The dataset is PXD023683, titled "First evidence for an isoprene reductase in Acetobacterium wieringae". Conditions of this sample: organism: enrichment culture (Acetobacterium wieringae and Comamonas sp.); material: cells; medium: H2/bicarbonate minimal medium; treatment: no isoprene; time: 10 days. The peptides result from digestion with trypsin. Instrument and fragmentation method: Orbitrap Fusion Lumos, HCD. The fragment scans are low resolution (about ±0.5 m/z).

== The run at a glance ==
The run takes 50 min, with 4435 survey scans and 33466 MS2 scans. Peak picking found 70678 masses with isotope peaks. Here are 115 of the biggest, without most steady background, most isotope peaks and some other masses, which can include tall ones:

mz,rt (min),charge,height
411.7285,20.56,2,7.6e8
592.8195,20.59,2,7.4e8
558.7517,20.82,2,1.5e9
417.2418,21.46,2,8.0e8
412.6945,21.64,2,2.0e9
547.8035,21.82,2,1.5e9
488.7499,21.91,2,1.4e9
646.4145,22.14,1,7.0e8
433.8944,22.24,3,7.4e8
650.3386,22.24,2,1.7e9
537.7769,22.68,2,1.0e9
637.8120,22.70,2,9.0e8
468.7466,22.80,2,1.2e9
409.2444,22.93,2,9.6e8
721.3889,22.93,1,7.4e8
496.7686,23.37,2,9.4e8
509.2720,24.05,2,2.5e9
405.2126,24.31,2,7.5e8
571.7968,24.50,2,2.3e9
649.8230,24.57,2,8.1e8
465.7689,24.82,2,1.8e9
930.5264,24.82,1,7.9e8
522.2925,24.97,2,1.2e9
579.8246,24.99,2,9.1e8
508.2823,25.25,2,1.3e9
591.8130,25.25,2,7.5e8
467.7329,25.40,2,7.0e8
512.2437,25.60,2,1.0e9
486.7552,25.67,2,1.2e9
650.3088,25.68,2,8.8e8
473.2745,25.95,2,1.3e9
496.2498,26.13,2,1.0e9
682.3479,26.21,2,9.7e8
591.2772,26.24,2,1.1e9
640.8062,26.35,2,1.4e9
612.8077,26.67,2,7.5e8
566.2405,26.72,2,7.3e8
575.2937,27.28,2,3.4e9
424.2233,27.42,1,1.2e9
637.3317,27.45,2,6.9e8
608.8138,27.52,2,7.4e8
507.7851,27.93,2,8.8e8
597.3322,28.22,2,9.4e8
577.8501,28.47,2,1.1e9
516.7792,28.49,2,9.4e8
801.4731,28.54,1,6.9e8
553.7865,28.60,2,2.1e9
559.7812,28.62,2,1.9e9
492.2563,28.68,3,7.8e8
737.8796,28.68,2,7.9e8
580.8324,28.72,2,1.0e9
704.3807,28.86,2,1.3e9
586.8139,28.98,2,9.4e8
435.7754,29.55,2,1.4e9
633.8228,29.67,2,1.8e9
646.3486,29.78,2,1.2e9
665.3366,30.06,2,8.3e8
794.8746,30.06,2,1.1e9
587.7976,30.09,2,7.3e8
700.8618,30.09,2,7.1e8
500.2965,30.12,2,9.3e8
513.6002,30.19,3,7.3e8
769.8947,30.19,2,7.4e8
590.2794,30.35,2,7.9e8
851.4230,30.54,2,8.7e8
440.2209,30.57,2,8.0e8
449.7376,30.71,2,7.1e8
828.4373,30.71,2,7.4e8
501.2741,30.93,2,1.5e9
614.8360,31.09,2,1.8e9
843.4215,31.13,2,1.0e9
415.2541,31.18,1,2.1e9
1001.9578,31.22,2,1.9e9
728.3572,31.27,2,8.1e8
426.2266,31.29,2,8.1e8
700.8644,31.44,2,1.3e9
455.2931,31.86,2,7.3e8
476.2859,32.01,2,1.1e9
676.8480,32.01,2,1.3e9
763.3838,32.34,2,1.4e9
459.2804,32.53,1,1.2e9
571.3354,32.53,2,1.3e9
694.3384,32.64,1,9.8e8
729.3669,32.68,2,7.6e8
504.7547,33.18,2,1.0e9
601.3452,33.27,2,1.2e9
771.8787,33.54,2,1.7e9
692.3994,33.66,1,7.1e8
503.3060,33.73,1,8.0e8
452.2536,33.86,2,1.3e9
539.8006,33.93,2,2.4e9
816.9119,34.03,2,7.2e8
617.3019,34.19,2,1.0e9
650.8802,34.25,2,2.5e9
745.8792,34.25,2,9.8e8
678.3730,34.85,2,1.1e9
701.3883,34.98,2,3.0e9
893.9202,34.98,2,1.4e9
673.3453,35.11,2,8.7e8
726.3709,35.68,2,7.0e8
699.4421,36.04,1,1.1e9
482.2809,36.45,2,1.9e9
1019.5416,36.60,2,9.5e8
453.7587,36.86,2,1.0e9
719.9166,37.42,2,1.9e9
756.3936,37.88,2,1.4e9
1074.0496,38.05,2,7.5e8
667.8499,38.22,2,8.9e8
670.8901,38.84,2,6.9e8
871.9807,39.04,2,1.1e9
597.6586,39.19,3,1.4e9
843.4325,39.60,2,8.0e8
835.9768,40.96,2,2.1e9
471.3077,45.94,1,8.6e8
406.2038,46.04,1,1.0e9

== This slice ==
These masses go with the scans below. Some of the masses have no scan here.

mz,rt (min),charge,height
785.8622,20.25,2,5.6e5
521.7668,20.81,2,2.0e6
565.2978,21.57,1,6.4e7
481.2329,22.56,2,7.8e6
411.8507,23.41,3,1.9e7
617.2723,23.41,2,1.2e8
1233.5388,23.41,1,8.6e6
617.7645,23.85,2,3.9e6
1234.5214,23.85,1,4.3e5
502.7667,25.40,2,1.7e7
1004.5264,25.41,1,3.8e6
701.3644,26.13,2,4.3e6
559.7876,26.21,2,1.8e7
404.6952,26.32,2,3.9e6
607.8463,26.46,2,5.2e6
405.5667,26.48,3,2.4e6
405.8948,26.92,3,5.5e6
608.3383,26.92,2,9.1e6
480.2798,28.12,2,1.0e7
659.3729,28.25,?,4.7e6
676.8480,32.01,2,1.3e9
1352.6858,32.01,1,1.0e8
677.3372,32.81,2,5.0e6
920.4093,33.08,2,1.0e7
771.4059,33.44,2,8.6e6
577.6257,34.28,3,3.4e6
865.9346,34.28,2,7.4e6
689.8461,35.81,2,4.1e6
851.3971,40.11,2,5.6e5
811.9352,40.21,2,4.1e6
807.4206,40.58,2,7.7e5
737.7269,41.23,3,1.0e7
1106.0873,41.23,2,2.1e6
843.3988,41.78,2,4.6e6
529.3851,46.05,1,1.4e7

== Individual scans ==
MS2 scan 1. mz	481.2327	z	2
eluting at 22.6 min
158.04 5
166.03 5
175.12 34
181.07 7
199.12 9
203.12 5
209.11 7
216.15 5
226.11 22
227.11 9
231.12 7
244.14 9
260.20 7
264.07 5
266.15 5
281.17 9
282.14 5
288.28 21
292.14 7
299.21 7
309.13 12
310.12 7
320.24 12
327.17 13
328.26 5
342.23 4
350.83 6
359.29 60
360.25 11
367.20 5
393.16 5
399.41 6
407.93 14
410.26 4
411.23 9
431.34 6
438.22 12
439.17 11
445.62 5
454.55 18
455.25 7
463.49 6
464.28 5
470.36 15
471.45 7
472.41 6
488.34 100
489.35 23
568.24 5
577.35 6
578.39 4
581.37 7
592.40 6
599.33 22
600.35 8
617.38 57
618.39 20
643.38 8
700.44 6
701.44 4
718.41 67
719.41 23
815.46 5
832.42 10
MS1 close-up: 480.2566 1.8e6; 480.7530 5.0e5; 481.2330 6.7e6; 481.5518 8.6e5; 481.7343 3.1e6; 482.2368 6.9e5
Candidates:
1. ENTEEAIR - very high, 99%
Fragment annotation:
ion	m/z
y1	175.12
y2	288.28
y3	359.29
y4	488.34
y5	617.38
y5^2	309.13
y6	718.41
y7	832.42
b2	244.14
y3-NH3	342.23
y4-H2O	470.36
y5-H2O	599.33
y6-H2O	700.44
y7-NH3	815.46
y7-H2O^2	407.93
b2-H2O	226.11
b3-H2O	327.17
a2	216.15
y3 iso1	360.25
y4 iso1	489.35
y5 iso1	618.39
y6 iso1	719.41

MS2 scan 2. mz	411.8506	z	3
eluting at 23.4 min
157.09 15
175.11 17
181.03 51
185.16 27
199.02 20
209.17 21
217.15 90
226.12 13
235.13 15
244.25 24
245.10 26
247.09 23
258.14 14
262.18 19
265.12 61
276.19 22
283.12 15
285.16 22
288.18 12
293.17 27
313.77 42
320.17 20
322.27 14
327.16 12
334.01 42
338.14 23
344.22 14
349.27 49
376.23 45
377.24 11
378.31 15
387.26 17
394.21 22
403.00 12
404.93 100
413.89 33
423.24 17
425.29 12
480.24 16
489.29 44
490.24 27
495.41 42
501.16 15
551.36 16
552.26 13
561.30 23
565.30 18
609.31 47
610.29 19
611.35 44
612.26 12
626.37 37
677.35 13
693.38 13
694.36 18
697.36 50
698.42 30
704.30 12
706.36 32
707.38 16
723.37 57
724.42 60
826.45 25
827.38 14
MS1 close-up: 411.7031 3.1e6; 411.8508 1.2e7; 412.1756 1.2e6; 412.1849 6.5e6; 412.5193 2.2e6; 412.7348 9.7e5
Candidates:
1. DEYEAHINDK - very high, 99%
Fragment annotation:
ion	m/z
y2	262.18
y3	376.23
y4	489.29
y5	626.37
y5^2	313.77
y6	697.36
y6^2	349.27
y7	826.45
y7^2	413.89
y8^2	495.41
a2	217.15
y3 iso1	377.24
y6 iso1	698.42
y7 iso1	827.38

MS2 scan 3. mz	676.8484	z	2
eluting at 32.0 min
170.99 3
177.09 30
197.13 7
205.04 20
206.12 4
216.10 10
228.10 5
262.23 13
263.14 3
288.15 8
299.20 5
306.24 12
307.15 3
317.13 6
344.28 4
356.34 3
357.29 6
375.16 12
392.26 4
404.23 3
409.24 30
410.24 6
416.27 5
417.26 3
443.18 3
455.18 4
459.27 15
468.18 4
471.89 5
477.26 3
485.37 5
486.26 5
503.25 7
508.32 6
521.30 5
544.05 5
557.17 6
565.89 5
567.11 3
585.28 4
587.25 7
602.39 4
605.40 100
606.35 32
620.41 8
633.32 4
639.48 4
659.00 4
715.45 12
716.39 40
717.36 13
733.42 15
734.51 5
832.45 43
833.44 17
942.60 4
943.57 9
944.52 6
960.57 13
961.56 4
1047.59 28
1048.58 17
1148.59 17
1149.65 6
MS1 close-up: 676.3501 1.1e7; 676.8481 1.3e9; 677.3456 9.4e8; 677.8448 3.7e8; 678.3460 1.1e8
Candidates:
1. GFTSQVQPVFDK - very high, 99%
Fragment annotation:
ion	m/z
y2	262.23
y3	409.24
y4	508.32
y5	605.40
y6	733.42
y7	832.45
y8	960.57
y9	1047.59
y10	1148.59
b2	205.04
b3	306.24
b5	521.30
b6	620.41
b9	944.52
y3-NH3	392.26
y6-H2O	715.45
y6-NH3	716.39
y8-H2O	942.60
y8-NH3	943.57
b3-H2O	288.15
b4-H2O	375.16
b5-H2O	503.25
b6-H2O	602.39
a2	177.09
y3 iso1	410.24
y5 iso1	606.35
y6-NH3 iso1	717.36
y6 iso1	734.51
y7 iso1	833.44
y8 iso1	961.56
y9 iso1	1048.58
y10 iso1	1149.65

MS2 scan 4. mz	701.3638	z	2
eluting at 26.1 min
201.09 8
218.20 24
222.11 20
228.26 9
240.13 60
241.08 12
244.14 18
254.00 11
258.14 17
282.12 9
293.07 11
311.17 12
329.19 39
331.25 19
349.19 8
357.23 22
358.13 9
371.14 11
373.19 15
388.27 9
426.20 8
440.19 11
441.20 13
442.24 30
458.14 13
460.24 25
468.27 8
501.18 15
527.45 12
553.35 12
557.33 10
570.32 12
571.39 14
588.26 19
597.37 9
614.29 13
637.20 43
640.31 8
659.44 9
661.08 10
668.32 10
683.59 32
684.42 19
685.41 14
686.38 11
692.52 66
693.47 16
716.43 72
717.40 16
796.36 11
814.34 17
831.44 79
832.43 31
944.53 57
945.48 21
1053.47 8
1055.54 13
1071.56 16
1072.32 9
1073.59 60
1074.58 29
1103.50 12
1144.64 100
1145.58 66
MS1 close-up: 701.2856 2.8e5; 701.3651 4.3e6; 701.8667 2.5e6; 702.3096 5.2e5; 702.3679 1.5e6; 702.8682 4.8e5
Candidates:
1. EKAELDGAQELAK - very high, 99%
Fragment annotation:
ion	m/z
y2	218.20
y3	331.25
y4	460.24
y5	588.26
y6	659.44
y7	716.43
y8	831.44
y9	944.53
y10	1073.59
y11	1144.64
y12^2	637.20
b2	258.14
b3	329.19
b4	458.14
b5	571.39
b8	814.34
b10	1071.56
y2-NH3	201.09
y4-H2O	442.24
y5-H2O	570.32
y10-H2O	1055.54
b2-H2O	240.13
b3-H2O	311.17
b4-H2O	440.19
b4-NH3	441.20
b5-H2O	553.35
b6-H2O	668.32
b8-H2O	796.36
b10-H2O	1053.47
parent-H2O^2	692.52
y7 iso1	717.40
y8 iso1	832.43
y9 iso1	945.48
y10 iso1	1074.58
y11 iso1	1145.58

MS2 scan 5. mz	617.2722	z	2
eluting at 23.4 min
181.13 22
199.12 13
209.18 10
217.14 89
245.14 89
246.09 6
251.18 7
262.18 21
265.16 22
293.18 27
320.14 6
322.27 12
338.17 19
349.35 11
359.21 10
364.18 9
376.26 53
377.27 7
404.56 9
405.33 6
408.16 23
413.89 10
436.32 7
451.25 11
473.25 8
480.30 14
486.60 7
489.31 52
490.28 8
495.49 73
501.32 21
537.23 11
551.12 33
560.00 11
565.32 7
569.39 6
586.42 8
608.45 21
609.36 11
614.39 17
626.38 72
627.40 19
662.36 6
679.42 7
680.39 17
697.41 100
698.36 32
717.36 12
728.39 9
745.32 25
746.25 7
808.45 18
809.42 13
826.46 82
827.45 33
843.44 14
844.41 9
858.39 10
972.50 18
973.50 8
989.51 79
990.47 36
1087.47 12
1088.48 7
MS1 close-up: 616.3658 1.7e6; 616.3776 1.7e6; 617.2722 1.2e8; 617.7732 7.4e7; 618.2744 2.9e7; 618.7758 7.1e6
Same neutral mass as scan 2, in a different charge state and at about the same time. Recurring here: that scan's y3, y4, y5, y6, y6^2, y7, y7^2 and y8^2.
Candidates:
1. DEYEAHINDK - very high, 99%
Fragment annotation:
ion	m/z
y2	262.18
y3	376.26
y4	489.31
y5	626.38
y6	697.41
y6^2	349.35
y7	826.46
y7^2	413.89
y8	989.51
y8^2	495.49
y9^2	560.00
b2	245.14
b3	408.16
b4	537.23
b6	745.32
b7	858.39
b8	972.50
b9	1087.47
y3-NH3	359.21
y6-H2O	679.42
y6-NH3	680.39
y7-H2O	808.45
a2	217.14
a6	717.36
parent-H2O^2	608.45
y3 iso1	377.27
y4 iso1	490.28
y5 iso1	627.40
y6 iso1	698.36
b6 iso1	746.25
y7 iso1	827.45
b8 iso1	973.50
y8 iso1	990.47
b9 iso1	1088.48

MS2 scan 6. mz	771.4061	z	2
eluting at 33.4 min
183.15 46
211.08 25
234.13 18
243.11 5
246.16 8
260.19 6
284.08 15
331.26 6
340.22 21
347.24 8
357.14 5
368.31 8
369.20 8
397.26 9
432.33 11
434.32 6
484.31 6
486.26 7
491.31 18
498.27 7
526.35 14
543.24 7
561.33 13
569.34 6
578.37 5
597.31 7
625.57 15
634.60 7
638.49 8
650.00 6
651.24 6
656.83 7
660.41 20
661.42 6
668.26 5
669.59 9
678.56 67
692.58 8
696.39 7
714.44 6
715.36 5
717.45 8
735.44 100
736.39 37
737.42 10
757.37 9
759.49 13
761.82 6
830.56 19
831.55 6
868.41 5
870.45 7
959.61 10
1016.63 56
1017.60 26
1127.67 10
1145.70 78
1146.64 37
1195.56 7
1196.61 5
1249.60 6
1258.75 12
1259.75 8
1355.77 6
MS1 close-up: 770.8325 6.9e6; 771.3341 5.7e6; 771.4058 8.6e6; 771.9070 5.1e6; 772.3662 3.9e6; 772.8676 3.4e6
Candidates:
1. GEPIEGEAVVETAIK - very high, 99%
Fragment annotation:
ion	m/z
y2	260.19
y3	331.26
y4	432.33
y5	561.33
y6	660.41
y7	759.49
y8	830.56
y9	959.61
y10	1016.63
y11	1145.70
y12	1258.75
y13	1355.77
y13^2	678.56
b3	284.08
b4	397.26
b5	526.35
y11-H2O	1127.67
y13-H2O^2	669.59
a5	498.27
y6 iso1	661.42
y8 iso1	831.55
y10 iso1	1017.60
y11 iso1	1146.64
y12 iso1	1259.75

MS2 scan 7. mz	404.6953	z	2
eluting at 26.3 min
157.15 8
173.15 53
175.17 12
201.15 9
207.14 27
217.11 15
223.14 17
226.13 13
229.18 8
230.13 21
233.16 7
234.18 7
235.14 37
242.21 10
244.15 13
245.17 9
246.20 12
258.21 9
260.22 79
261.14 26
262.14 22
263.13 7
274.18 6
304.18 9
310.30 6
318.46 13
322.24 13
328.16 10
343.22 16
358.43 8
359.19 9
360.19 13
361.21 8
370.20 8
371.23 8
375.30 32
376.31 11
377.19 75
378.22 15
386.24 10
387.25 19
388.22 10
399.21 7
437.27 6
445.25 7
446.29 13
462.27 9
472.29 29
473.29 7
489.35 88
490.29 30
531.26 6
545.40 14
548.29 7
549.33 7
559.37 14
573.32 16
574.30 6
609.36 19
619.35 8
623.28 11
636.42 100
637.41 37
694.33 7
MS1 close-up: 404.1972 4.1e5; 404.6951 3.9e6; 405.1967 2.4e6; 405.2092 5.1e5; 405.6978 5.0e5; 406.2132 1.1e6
Candidates:
1. GDFNDLK - moderate, 80%
Fragment annotation:
ion	m/z
y2	260.22
y3	375.30
y4	489.35
y5	636.42
b2	173.15
y2-H2O	242.21
y4-NH3	472.29
y5-NH3	619.35
b5-H2O	531.26
y3 iso1	376.31
y4-NH3 iso1	473.29
y4 iso1	490.29
y5 iso1	637.41

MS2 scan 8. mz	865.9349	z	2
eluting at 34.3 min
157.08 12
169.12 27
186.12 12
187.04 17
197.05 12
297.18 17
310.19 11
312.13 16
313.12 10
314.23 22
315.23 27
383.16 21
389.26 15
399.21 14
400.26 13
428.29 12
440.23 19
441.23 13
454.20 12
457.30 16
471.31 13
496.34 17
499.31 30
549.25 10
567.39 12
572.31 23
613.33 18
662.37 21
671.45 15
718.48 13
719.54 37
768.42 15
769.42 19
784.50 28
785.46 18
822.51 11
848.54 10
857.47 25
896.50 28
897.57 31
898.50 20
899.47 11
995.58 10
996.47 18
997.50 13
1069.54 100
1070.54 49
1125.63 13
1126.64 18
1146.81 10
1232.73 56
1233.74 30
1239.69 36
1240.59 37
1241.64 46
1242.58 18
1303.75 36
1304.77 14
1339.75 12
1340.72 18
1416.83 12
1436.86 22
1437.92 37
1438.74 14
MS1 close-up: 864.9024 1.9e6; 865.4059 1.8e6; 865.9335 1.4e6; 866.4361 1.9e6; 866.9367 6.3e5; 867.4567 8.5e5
Candidates:
1. GKELAYPDSVVDFYK - very high, 99%
Fragment annotation:
ion	m/z
y2	310.19
y3	457.30
y4	572.31
y5	671.45
y9	1069.54
y10	1232.73
y11	1303.75
y12	1416.83
b2	186.12
b3	315.23
b4	428.29
b5	499.31
b6	662.37
y3-NH3	440.23
b2-NH3	169.12
b3-H2O	297.18
a5	471.31
y9 iso1	1070.54
y10 iso1	1233.74
y11 iso1	1304.77

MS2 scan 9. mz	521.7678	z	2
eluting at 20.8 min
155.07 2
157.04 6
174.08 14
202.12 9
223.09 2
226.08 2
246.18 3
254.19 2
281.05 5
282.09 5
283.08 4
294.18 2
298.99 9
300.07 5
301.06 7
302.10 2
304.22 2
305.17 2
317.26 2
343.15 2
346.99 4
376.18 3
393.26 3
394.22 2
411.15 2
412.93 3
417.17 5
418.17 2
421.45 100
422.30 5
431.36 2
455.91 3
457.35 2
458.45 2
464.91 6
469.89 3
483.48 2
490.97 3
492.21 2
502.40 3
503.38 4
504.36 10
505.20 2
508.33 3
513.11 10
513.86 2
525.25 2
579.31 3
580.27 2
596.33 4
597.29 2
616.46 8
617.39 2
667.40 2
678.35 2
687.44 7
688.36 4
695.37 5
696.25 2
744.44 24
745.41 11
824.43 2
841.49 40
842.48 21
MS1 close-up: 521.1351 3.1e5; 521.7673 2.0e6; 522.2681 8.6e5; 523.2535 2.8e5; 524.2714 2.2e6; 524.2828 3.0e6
Candidates:
1. NSPGANANAVK - very high, 99%
Fragment annotation:
ion	m/z
y2	246.18
y3	317.26
y4	431.36
y5	502.40
y6	616.46
y7	687.44
y8	744.44
y9	841.49
y9^2	421.45
b2	202.12
b3	298.99
y9-NH3	824.43
b3-NH3	282.09
a2	174.08
parent-H2O^2	513.11
y6 iso1	617.39
y7 iso1	688.36
y8 iso1	745.41
y9 iso1	842.48

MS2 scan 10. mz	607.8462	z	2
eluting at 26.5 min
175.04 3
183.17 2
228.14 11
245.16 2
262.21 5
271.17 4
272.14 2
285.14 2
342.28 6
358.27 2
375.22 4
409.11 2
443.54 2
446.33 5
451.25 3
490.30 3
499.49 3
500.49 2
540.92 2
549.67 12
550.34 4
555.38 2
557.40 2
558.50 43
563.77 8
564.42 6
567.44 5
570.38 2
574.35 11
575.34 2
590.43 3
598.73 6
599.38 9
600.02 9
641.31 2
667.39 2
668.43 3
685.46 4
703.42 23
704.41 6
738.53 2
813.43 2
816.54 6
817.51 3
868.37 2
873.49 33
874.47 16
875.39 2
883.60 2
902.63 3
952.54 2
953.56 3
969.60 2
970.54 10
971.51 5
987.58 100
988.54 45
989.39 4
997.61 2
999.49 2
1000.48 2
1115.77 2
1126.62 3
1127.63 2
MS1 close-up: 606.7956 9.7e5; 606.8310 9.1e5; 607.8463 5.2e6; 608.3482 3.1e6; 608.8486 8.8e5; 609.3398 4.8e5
Candidates:
1. VKNGLEQAISR - very high, 99%
Fragment annotation:
ion	m/z
y1	175.04
y2	262.21
y3	375.22
y4	446.33
y5	574.35
y6	703.42
y7	816.54
y8	873.49
y9	987.58
y10	1115.77
y10^2	558.50
b2	228.14
b3	342.28
b6	641.31
b9	953.56
y2-NH3	245.16
y3-NH3	358.27
y5-NH3	557.40
y6-H2O	685.46
y9-H2O	969.60
y9-NH3	970.54
y5 iso1	575.34
y6 iso1	704.41
y7 iso1	817.51
y8 iso1	874.47
y9-NH3 iso1	971.51
y9 iso1	988.54

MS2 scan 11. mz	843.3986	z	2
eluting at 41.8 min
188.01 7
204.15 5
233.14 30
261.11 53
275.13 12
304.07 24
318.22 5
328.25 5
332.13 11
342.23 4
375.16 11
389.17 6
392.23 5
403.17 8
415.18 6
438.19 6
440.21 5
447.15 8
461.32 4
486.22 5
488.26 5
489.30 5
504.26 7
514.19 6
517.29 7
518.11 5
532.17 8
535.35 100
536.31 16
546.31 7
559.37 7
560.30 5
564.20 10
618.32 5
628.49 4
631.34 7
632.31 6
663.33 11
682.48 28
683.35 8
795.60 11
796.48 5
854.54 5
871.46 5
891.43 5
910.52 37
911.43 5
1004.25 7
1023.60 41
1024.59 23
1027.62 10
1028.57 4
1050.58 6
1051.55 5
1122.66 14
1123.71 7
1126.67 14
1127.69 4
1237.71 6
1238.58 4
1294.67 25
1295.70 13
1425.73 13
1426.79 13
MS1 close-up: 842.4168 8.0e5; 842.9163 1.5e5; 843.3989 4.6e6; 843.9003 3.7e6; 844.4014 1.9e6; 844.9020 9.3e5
Candidates:
1. MEMGDVIDIFPYAGK - very high, 99%
Fragment annotation:
ion	m/z
y2	204.15
y3	275.13
y4	438.19
y5	535.35
y6	682.48
y7	795.60
y8	910.52
y9	1023.60
y10	1122.66
y11	1237.71
y12	1294.67
y13	1425.73
b2	261.11
b3	392.23
b5	564.20
b6	663.33
b8	891.43
y5-H2O	517.29
b3-NH3	375.16
b5-H2O	546.31
a2	233.14
y5 iso1	536.31
y6 iso1	683.35
y7 iso1	796.48
y8 iso1	911.43
y9 iso1	1024.59
y10 iso1	1123.71
y11 iso1	1238.58
y12 iso1	1295.70
y13 iso1	1426.79

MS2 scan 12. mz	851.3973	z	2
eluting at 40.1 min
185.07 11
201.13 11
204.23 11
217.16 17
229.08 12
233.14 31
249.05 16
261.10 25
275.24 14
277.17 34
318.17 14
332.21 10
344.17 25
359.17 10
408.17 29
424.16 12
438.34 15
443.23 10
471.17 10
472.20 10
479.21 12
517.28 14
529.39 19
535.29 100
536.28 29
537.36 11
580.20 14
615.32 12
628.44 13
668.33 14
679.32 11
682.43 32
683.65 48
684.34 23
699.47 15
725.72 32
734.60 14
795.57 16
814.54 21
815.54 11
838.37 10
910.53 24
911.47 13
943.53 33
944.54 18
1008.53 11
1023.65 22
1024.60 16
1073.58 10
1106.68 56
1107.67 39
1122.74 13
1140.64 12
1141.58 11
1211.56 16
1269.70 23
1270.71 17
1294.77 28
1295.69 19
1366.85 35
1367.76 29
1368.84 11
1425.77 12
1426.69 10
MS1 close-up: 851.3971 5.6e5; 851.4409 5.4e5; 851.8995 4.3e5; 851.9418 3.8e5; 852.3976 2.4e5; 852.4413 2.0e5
Relative to scan 11, the neutral mass is about 16.00 Da heavier. The peaks in common include that scan's y5, y6, y7, y8, y9, y10, y12 and y13. Shifted by that mass: scan 11's b2 to 277.17, b3 to 408.17, b5 to 580.20, b6 to 679.32.
Candidates:
1. M[+15.9949]EMGDVIDIFPYAGK - moderate, 80%
2. MEM[+15.9949]GDVIDIFPYAGK - very low, 20%
Fragment annotation under the best match:
ion	m/z
y2	204.23
y3	275.24
y4	438.34
y5	535.29
y6	682.43
y7	795.57
y8	910.53
y9	1023.65
y10	1122.74
y12	1294.77
y13	1425.77
b2	277.17
b3	408.17
b5	580.20
b6	679.32
y5-H2O	517.28
y5 iso1	536.28
y8 iso1	911.47
y9 iso1	1024.60
y12 iso1	1295.69
y13 iso1	1426.69

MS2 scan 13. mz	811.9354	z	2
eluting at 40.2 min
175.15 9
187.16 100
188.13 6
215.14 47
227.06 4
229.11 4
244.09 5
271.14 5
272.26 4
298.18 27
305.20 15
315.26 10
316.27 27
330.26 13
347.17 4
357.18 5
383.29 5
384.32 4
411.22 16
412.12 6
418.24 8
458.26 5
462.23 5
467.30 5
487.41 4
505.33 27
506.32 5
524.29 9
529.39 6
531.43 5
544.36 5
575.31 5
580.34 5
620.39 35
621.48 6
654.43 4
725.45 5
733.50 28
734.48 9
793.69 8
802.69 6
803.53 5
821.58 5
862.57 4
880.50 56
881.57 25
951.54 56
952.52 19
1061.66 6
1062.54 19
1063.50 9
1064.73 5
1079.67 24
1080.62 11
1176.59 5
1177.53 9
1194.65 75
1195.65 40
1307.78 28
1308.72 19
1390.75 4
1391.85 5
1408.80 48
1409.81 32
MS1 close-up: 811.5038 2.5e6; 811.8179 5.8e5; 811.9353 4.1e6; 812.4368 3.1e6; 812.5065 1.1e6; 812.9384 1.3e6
Candidates:
1. TITLDQAFIDSLGTK - very high, 99%
Fragment annotation:
ion	m/z
y3	305.20
y4	418.24
y5	505.33
y6	620.39
y7	733.50
y8	880.50
y9	951.54
y10	1079.67
y11	1194.65
y12	1307.78
y13	1408.80
b2	215.14
b3	316.27
b5	544.36
y5-H2O	487.41
y9-H2O^2	467.30
y10-H2O	1061.66
y10-NH3	1062.54
y10-H2O^2	531.43
y11-H2O	1176.59
y13-H2O	1390.75
y13-NH3	1391.85
b3-H2O	298.18
b4-H2O	411.22
b7-H2O	725.45
a2	187.16
b4-H2O iso1	412.12
y5 iso1	506.32
y6 iso1	621.48
y7 iso1	734.48
y8 iso1	881.57
y9 iso1	952.52
y10-NH3 iso1	1063.50
y10 iso1	1080.62
y11 iso1	1195.65
y12 iso1	1308.72
y13 iso1	1409.81

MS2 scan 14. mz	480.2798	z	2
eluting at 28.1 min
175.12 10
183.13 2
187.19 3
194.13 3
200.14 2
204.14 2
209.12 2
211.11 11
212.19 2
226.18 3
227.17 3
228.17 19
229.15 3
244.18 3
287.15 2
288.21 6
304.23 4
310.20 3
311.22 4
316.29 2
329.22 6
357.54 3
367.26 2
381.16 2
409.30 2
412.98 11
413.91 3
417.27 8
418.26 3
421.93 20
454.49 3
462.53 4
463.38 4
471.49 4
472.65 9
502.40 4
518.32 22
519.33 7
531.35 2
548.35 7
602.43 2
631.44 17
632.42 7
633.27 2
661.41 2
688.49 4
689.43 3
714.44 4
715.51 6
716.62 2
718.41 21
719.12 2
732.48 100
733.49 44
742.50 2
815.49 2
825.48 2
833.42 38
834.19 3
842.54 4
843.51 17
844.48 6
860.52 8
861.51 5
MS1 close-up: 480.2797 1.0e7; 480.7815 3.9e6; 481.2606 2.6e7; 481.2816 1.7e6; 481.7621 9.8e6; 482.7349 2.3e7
Candidates:
1. VQTLTIER - very high, 99%
Fragment annotation:
ion	m/z
y1	175.12
y2	304.23
y3	417.27
y4	518.32
y5	631.44
y6	732.48
y7	860.52
b2	228.17
b3	329.22
y2-NH3	287.15
y6-H2O	714.44
y6-NH3	715.51
y7-H2O	842.54
y7-NH3	843.51
y7-H2O^2	421.93
b2-NH3	211.11
b3-H2O	311.22
a2	200.14
y3 iso1	418.26
y4 iso1	519.33
y5 iso1	632.42
y6-NH3 iso1	716.62
y6 iso1	733.49
y7-NH3 iso1	844.48
y7 iso1	861.51

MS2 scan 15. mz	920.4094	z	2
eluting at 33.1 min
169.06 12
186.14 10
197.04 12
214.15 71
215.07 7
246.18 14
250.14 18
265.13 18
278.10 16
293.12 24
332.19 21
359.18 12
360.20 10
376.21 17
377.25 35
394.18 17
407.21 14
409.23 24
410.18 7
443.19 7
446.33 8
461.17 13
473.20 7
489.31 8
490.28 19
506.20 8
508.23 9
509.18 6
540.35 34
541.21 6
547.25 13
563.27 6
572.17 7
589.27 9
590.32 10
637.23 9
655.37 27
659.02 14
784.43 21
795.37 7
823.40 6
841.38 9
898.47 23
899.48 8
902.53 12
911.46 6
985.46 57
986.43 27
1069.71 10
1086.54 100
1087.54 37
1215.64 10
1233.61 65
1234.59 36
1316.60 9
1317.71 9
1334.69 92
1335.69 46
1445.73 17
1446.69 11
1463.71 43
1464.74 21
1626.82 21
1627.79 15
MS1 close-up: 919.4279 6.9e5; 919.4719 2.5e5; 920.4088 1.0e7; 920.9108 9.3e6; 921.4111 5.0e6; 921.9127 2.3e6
Candidates:
1. VNYETFTSNEDMYVK - very high, 99%
Fragment annotation:
ion	m/z
y2	246.18
y3	409.23
y4	540.35
y5	655.37
y6	784.43
y7	898.47
y8	985.46
y9	1086.54
y10	1233.61
y11	1334.69
y12	1463.71
y13	1626.82
b2	214.15
b3	377.25
b4	506.20
y10-H2O	1215.64
y11-H2O	1316.60
y11-NH3	1317.71
y11-H2O^2	659.02
y12-H2O	1445.73
b2-NH3	197.04
b3-H2O	359.18
b4-NH3	489.31
b5-H2O	589.27
b5-NH3	590.32
a2	186.14
parent-H2O^2	911.46
y3 iso1	410.18
y4 iso1	541.21
y7 iso1	899.48
y8 iso1	986.43
y9 iso1	1087.54
y10 iso1	1234.59
y11 iso1	1335.69
y12 iso1	1464.74
y13 iso1	1627.79

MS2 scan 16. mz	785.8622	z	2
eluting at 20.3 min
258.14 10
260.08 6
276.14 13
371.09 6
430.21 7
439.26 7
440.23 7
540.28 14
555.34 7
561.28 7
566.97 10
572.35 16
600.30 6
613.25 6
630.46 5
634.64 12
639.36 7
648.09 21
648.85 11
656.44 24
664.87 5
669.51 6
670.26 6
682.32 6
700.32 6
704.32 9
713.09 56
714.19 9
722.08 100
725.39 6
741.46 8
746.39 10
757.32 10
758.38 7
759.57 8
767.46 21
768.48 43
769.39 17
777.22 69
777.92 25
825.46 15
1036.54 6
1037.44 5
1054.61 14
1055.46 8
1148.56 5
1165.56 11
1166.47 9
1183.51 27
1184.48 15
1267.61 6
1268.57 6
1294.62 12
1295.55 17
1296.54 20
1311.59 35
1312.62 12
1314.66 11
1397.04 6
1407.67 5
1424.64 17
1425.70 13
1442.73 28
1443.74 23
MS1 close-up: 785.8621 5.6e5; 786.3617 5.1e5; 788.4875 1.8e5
Candidates:
1. KMQENDRETYEK - very high, 99%
Fragment annotation:
ion	m/z
y2	276.14
y3	439.26
y4	540.28
y5	669.51
y6	825.46
y8	1054.61
y9	1183.51
y10	1311.59
y10^2	656.44
y11	1442.73
y11^2	722.08
b2	260.08
b6	746.39
b9^2	566.97
b10	1295.55
b11	1424.64
y2-H2O	258.14
y8-H2O	1036.54
y9-H2O	1165.56
y10-NH3	1294.62
b3-NH3	371.09
b5-H2O	613.25
b11-NH3	1407.67
a10	1267.61
b11^2 or y11-H2O^2	713.09
parent-H2O^2	777.22
y8 iso1	1055.46
y9 iso1	1184.48
y10 iso1	1312.62
b11 iso1	1425.70
y11 iso1	1443.74

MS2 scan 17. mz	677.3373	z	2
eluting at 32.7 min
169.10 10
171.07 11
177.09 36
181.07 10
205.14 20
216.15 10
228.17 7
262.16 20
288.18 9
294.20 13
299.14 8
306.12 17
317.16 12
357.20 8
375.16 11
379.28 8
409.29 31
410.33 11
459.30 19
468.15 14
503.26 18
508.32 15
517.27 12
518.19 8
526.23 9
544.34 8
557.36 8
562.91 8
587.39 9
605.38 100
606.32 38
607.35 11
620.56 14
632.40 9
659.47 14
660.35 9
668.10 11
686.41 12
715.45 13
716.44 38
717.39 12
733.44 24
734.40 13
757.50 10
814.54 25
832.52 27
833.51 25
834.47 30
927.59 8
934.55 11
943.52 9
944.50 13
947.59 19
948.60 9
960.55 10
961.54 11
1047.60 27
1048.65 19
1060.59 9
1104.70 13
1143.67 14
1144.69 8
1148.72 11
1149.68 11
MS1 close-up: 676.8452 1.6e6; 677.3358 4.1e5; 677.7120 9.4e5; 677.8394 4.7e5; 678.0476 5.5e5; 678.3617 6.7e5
Compared with scan 3, this peptide measures about 0.98 Da heavier. Shared peaks include scan 3's b2, b3, y2, y3, y4 and y5.
Candidates:
1. GFTSQVQ[+0.9840]PVFDK - high, 90%
2. GFTSQ[+0.9840]VQPVFDK - very low, 5%
Fragment annotation under the best match:
ion	m/z
y2	262.16
y3	409.29
y4	508.32
y5	605.38
y6	734.40
y7	833.51
y8	961.54
y10	1149.68
b2	205.14
b3	306.12
y5-H2O	587.39
y6-H2O	716.44
y8-H2O	943.52
y8-NH3	944.50
b3-H2O	288.18
b4-H2O	375.16
b5-H2O	503.26
b9-H2O	927.59
a2	177.09
y3 iso1	410.33
y5 iso1	606.32

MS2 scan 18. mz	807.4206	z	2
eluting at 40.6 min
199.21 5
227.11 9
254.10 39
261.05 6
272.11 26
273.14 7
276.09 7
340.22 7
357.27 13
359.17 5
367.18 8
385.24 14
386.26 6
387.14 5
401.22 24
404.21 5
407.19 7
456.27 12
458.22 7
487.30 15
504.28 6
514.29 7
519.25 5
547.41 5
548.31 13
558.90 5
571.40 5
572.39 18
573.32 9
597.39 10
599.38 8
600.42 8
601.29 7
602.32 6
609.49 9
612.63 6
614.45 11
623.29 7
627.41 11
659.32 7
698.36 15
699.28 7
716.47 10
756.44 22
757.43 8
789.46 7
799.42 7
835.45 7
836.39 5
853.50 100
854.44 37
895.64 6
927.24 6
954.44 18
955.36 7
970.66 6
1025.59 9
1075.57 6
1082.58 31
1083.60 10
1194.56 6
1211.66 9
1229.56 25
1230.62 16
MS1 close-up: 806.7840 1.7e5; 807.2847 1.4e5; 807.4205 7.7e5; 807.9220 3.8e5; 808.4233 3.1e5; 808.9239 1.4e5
Candidates:
1. ASLIFGATPPGDFLAH - very high, 99%
Fragment annotation:
ion	m/z
y2	227.11
y3	340.22
y4	487.30
y5	602.32
y6	659.32
y7	756.44
y8	853.50
y9	954.44
y10	1025.59
y11	1082.58
y12	1229.56
b3	272.11
b4	385.24
y8-H2O	835.45
y12-H2O	1211.66
b3-H2O	254.10
b4-H2O	367.18
b5-H2O	514.29
b6-H2O	571.40
a4	357.27
y7 iso1	757.43
y8 iso1	854.44
y9 iso1	955.36
y11 iso1	1083.60
y12 iso1	1230.62

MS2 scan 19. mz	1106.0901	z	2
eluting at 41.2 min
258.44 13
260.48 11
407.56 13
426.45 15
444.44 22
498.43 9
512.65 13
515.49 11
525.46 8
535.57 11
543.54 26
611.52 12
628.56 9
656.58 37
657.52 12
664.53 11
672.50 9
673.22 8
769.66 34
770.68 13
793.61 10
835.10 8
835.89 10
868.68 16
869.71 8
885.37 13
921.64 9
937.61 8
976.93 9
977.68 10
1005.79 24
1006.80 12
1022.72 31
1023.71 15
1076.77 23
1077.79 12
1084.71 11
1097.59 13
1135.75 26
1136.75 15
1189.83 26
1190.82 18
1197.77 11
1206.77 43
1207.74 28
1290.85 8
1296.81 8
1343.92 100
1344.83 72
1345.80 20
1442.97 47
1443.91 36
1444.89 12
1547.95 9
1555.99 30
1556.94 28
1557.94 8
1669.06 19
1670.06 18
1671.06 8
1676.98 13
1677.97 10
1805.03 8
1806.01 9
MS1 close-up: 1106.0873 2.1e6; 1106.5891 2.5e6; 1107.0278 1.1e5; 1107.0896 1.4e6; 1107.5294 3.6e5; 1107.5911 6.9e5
Candidates:
1. AGEADVLLVHAITQEEQFIK - very high, 99%
Fragment annotation:
ion	m/z
y2	260.48
y3	407.56
y4	535.57
y5	664.53
y6	793.61
y7	921.64
y8	1022.72
y9	1135.75
y10	1206.77
y11	1343.92
y11^2	672.50
y12	1442.97
y13	1555.99
y14	1669.06
y14^2	835.10
b3	258.44
b5	444.44
b6	543.54
b7	656.58
b8	769.66
b9	868.68
b10	1005.79
b11	1076.77
b12	1189.83
b13	1290.85
b15	1547.95
b16	1676.98
b17	1805.03
b18^2	976.93
b6-H2O	525.46
a6	515.49
a7	628.56
y17^2 or a10	977.68
b7 iso1	657.52
b8 iso1	770.68
b9 iso1	869.71
b10 iso1	1006.80
y8 iso1	1023.71
b11 iso1	1077.79
y9 iso1	1136.75
b12 iso1	1190.82
y10 iso1	1207.74
y11 iso1	1344.83
y12 iso1	1443.91
y13 iso1	1556.94
y14 iso1	1670.06
b16 iso1	1677.97
b17 iso1	1806.01

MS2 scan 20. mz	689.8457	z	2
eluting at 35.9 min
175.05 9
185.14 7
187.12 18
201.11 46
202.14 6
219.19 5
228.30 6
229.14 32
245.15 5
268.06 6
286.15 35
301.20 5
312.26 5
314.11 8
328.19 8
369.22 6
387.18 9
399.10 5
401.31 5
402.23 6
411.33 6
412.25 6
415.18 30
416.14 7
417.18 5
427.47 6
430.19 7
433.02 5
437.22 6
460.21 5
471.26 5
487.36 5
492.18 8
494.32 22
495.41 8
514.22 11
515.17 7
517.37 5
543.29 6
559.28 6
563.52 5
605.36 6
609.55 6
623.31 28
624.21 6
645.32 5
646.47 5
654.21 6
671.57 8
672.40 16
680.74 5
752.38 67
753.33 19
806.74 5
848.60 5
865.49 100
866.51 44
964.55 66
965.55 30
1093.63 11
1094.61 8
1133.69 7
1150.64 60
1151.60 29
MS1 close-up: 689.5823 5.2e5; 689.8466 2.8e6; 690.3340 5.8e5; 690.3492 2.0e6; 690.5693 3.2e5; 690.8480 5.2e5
Candidates:
1. DLGEVIEEGYVR - very high, 99%
Fragment annotation:
ion	m/z
y1	175.05
y3	437.22
y4	494.32
y5	623.31
y6	752.38
y7	865.49
y8	964.55
y9	1093.63
y10	1150.64
b2	229.14
b3	286.15
b4	415.18
b5	514.22
y5-H2O	605.36
b3-H2O	268.06
a2	201.11
a4	387.18
b4 iso1	416.14
y4 iso1	495.41
y5 iso1	624.21
y6 iso1	753.33
y7 iso1	866.51
y8 iso1	965.55
y9 iso1	1094.61
y10 iso1	1151.60

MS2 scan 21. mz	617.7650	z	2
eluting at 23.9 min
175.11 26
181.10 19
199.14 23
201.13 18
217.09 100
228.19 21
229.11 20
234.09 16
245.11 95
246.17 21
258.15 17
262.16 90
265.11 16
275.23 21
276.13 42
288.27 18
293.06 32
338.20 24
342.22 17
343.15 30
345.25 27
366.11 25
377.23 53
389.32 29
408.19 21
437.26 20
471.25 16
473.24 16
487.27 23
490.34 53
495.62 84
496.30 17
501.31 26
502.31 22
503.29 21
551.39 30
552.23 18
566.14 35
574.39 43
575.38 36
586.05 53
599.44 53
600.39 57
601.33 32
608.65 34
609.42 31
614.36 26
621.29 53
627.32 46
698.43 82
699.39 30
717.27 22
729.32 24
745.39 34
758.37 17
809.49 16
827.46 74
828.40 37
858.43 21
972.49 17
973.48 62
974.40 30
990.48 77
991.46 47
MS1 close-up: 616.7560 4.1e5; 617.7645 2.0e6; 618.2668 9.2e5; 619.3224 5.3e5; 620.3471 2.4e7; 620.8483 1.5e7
Compared with scan 5, the neutral mass is about 0.99 Da heavier. Shared peaks include that scan's b2, b3, b6, b7 and y2.
Candidates:
1. DEYEAHIN[+0.9840]DK - very high, 99%
Fragment annotation:
ion	m/z
y2	262.16
y3	377.23
y4	490.34
y5	627.32
y6	698.43
y7	827.46
y8	990.48
b2	245.11
b3	408.19
b6	745.39
b7	858.43
b8	973.48
y7-H2O	809.49
y8-H2O	972.49
a2	217.09
parent-H2O^2	608.65
y6 iso1	699.39
y7 iso1	828.40
b8 iso1	974.40
y8 iso1	991.46

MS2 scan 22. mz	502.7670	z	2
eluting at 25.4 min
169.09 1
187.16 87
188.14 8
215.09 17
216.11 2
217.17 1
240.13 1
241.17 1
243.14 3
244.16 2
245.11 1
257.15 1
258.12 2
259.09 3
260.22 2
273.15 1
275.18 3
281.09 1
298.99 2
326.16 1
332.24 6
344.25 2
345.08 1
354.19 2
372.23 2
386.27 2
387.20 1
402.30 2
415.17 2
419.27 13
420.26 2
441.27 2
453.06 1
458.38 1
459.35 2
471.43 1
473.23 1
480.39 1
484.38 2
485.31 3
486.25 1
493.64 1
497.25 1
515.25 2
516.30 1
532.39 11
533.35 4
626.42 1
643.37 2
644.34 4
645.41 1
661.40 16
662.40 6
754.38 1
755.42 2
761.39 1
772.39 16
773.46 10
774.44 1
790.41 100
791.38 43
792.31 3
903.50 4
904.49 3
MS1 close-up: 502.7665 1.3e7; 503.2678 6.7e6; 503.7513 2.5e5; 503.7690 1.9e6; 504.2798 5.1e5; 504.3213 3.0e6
Candidates:
1. TIEELSGQK - very high, 99%
Fragment annotation:
ion	m/z
y2	275.18
y3	332.24
y4	419.27
y5	532.39
y6	661.40
y7	790.41
y8	903.50
b2	215.09
b3	344.25
y6-H2O	643.37
y6-NH3	644.34
y7-H2O	772.39
a2	187.16
y4 iso1	420.26
y5 iso1	533.35
y6-NH3 iso1	645.41
y6 iso1	662.40
y7-H2O iso1	773.46
y7 iso1	791.38
y8 iso1	904.49

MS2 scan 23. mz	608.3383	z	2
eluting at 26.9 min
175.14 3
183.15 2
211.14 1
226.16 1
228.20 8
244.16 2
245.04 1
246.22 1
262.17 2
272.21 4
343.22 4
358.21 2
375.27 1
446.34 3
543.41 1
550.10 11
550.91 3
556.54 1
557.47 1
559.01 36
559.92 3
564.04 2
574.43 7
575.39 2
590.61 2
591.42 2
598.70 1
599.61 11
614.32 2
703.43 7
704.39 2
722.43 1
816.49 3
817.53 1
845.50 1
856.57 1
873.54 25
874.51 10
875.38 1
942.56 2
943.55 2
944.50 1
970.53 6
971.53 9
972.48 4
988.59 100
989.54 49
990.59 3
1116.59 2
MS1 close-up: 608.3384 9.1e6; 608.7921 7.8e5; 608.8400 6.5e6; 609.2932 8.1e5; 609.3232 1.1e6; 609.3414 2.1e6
Compared with scan 10, this peptide measures about 0.98 Da heavier. Recurring here: scan 10's y1, y2, y3, y4, y5, y6, y7 and y8.
Candidates:
1. VKN[+0.9840]GLEQAISR - very high, 99%
Fragment annotation:
ion	m/z
y1	175.14
y2	262.17
y3	375.27
y4	446.34
y5	574.43
y6	703.43
y7	816.49
y8	873.54
y9	988.59
y10^2	559.01
b2	228.20
b3	343.22
y2-H2O	244.16
y9-H2O	970.53
y9-NH3	971.53
y10-H2O^2	550.10
parent-H2O^2	599.61
y5 iso1	575.39
y6 iso1	704.39
y7 iso1	817.53
y8 iso1	874.51
y9-NH3 iso1	972.48
y9 iso1	989.54

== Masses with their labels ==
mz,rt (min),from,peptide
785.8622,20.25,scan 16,KMQENDRETYEK
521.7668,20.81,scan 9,NSPGANANAVK
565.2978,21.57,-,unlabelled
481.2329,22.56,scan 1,ENTEEAIR
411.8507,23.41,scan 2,DEYEAHINDK
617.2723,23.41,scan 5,DEYEAHINDK
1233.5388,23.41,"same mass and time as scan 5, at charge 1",DEYEAHINDK
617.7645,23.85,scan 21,DEYEAHIN[+0.9840]DK
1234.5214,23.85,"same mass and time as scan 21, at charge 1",DEYEAHIN[+0.9840]DK
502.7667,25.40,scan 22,TIEELSGQK
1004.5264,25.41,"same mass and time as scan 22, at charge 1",TIEELSGQK
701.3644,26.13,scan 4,EKAELDGAQELAK
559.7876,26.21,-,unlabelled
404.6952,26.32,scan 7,GDFNDLK (uncertain)
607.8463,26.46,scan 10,VKNGLEQAISR
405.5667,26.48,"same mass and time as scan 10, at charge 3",VKNGLEQAISR
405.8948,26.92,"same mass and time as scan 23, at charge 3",VKN[+0.9840]GLEQAISR
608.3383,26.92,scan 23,VKN[+0.9840]GLEQAISR
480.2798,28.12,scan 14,VQTLTIER
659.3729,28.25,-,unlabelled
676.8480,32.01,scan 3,GFTSQVQPVFDK
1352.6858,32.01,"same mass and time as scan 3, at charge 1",GFTSQVQPVFDK
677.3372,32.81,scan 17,GFTSQVQ[+0.9840]PVFDK (site uncertain)
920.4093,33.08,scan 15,VNYETFTSNEDMYVK
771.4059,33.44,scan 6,GEPIEGEAVVETAIK
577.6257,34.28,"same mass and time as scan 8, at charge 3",GKELAYPDSVVDFYK
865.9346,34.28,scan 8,GKELAYPDSVVDFYK
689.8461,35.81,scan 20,DLGEVIEEGYVR
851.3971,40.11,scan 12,M[+15.9949]EMGDVIDIFPYAGK (site uncertain)
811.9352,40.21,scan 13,TITLDQAFIDSLGTK
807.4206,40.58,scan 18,ASLIFGATPPGDFLAH
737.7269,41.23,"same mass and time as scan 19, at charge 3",AGEADVLLVHAITQEEQFIK
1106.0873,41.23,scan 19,AGEADVLLVHAITQEEQFIK
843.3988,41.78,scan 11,MEMGDVIDIFPYAGK
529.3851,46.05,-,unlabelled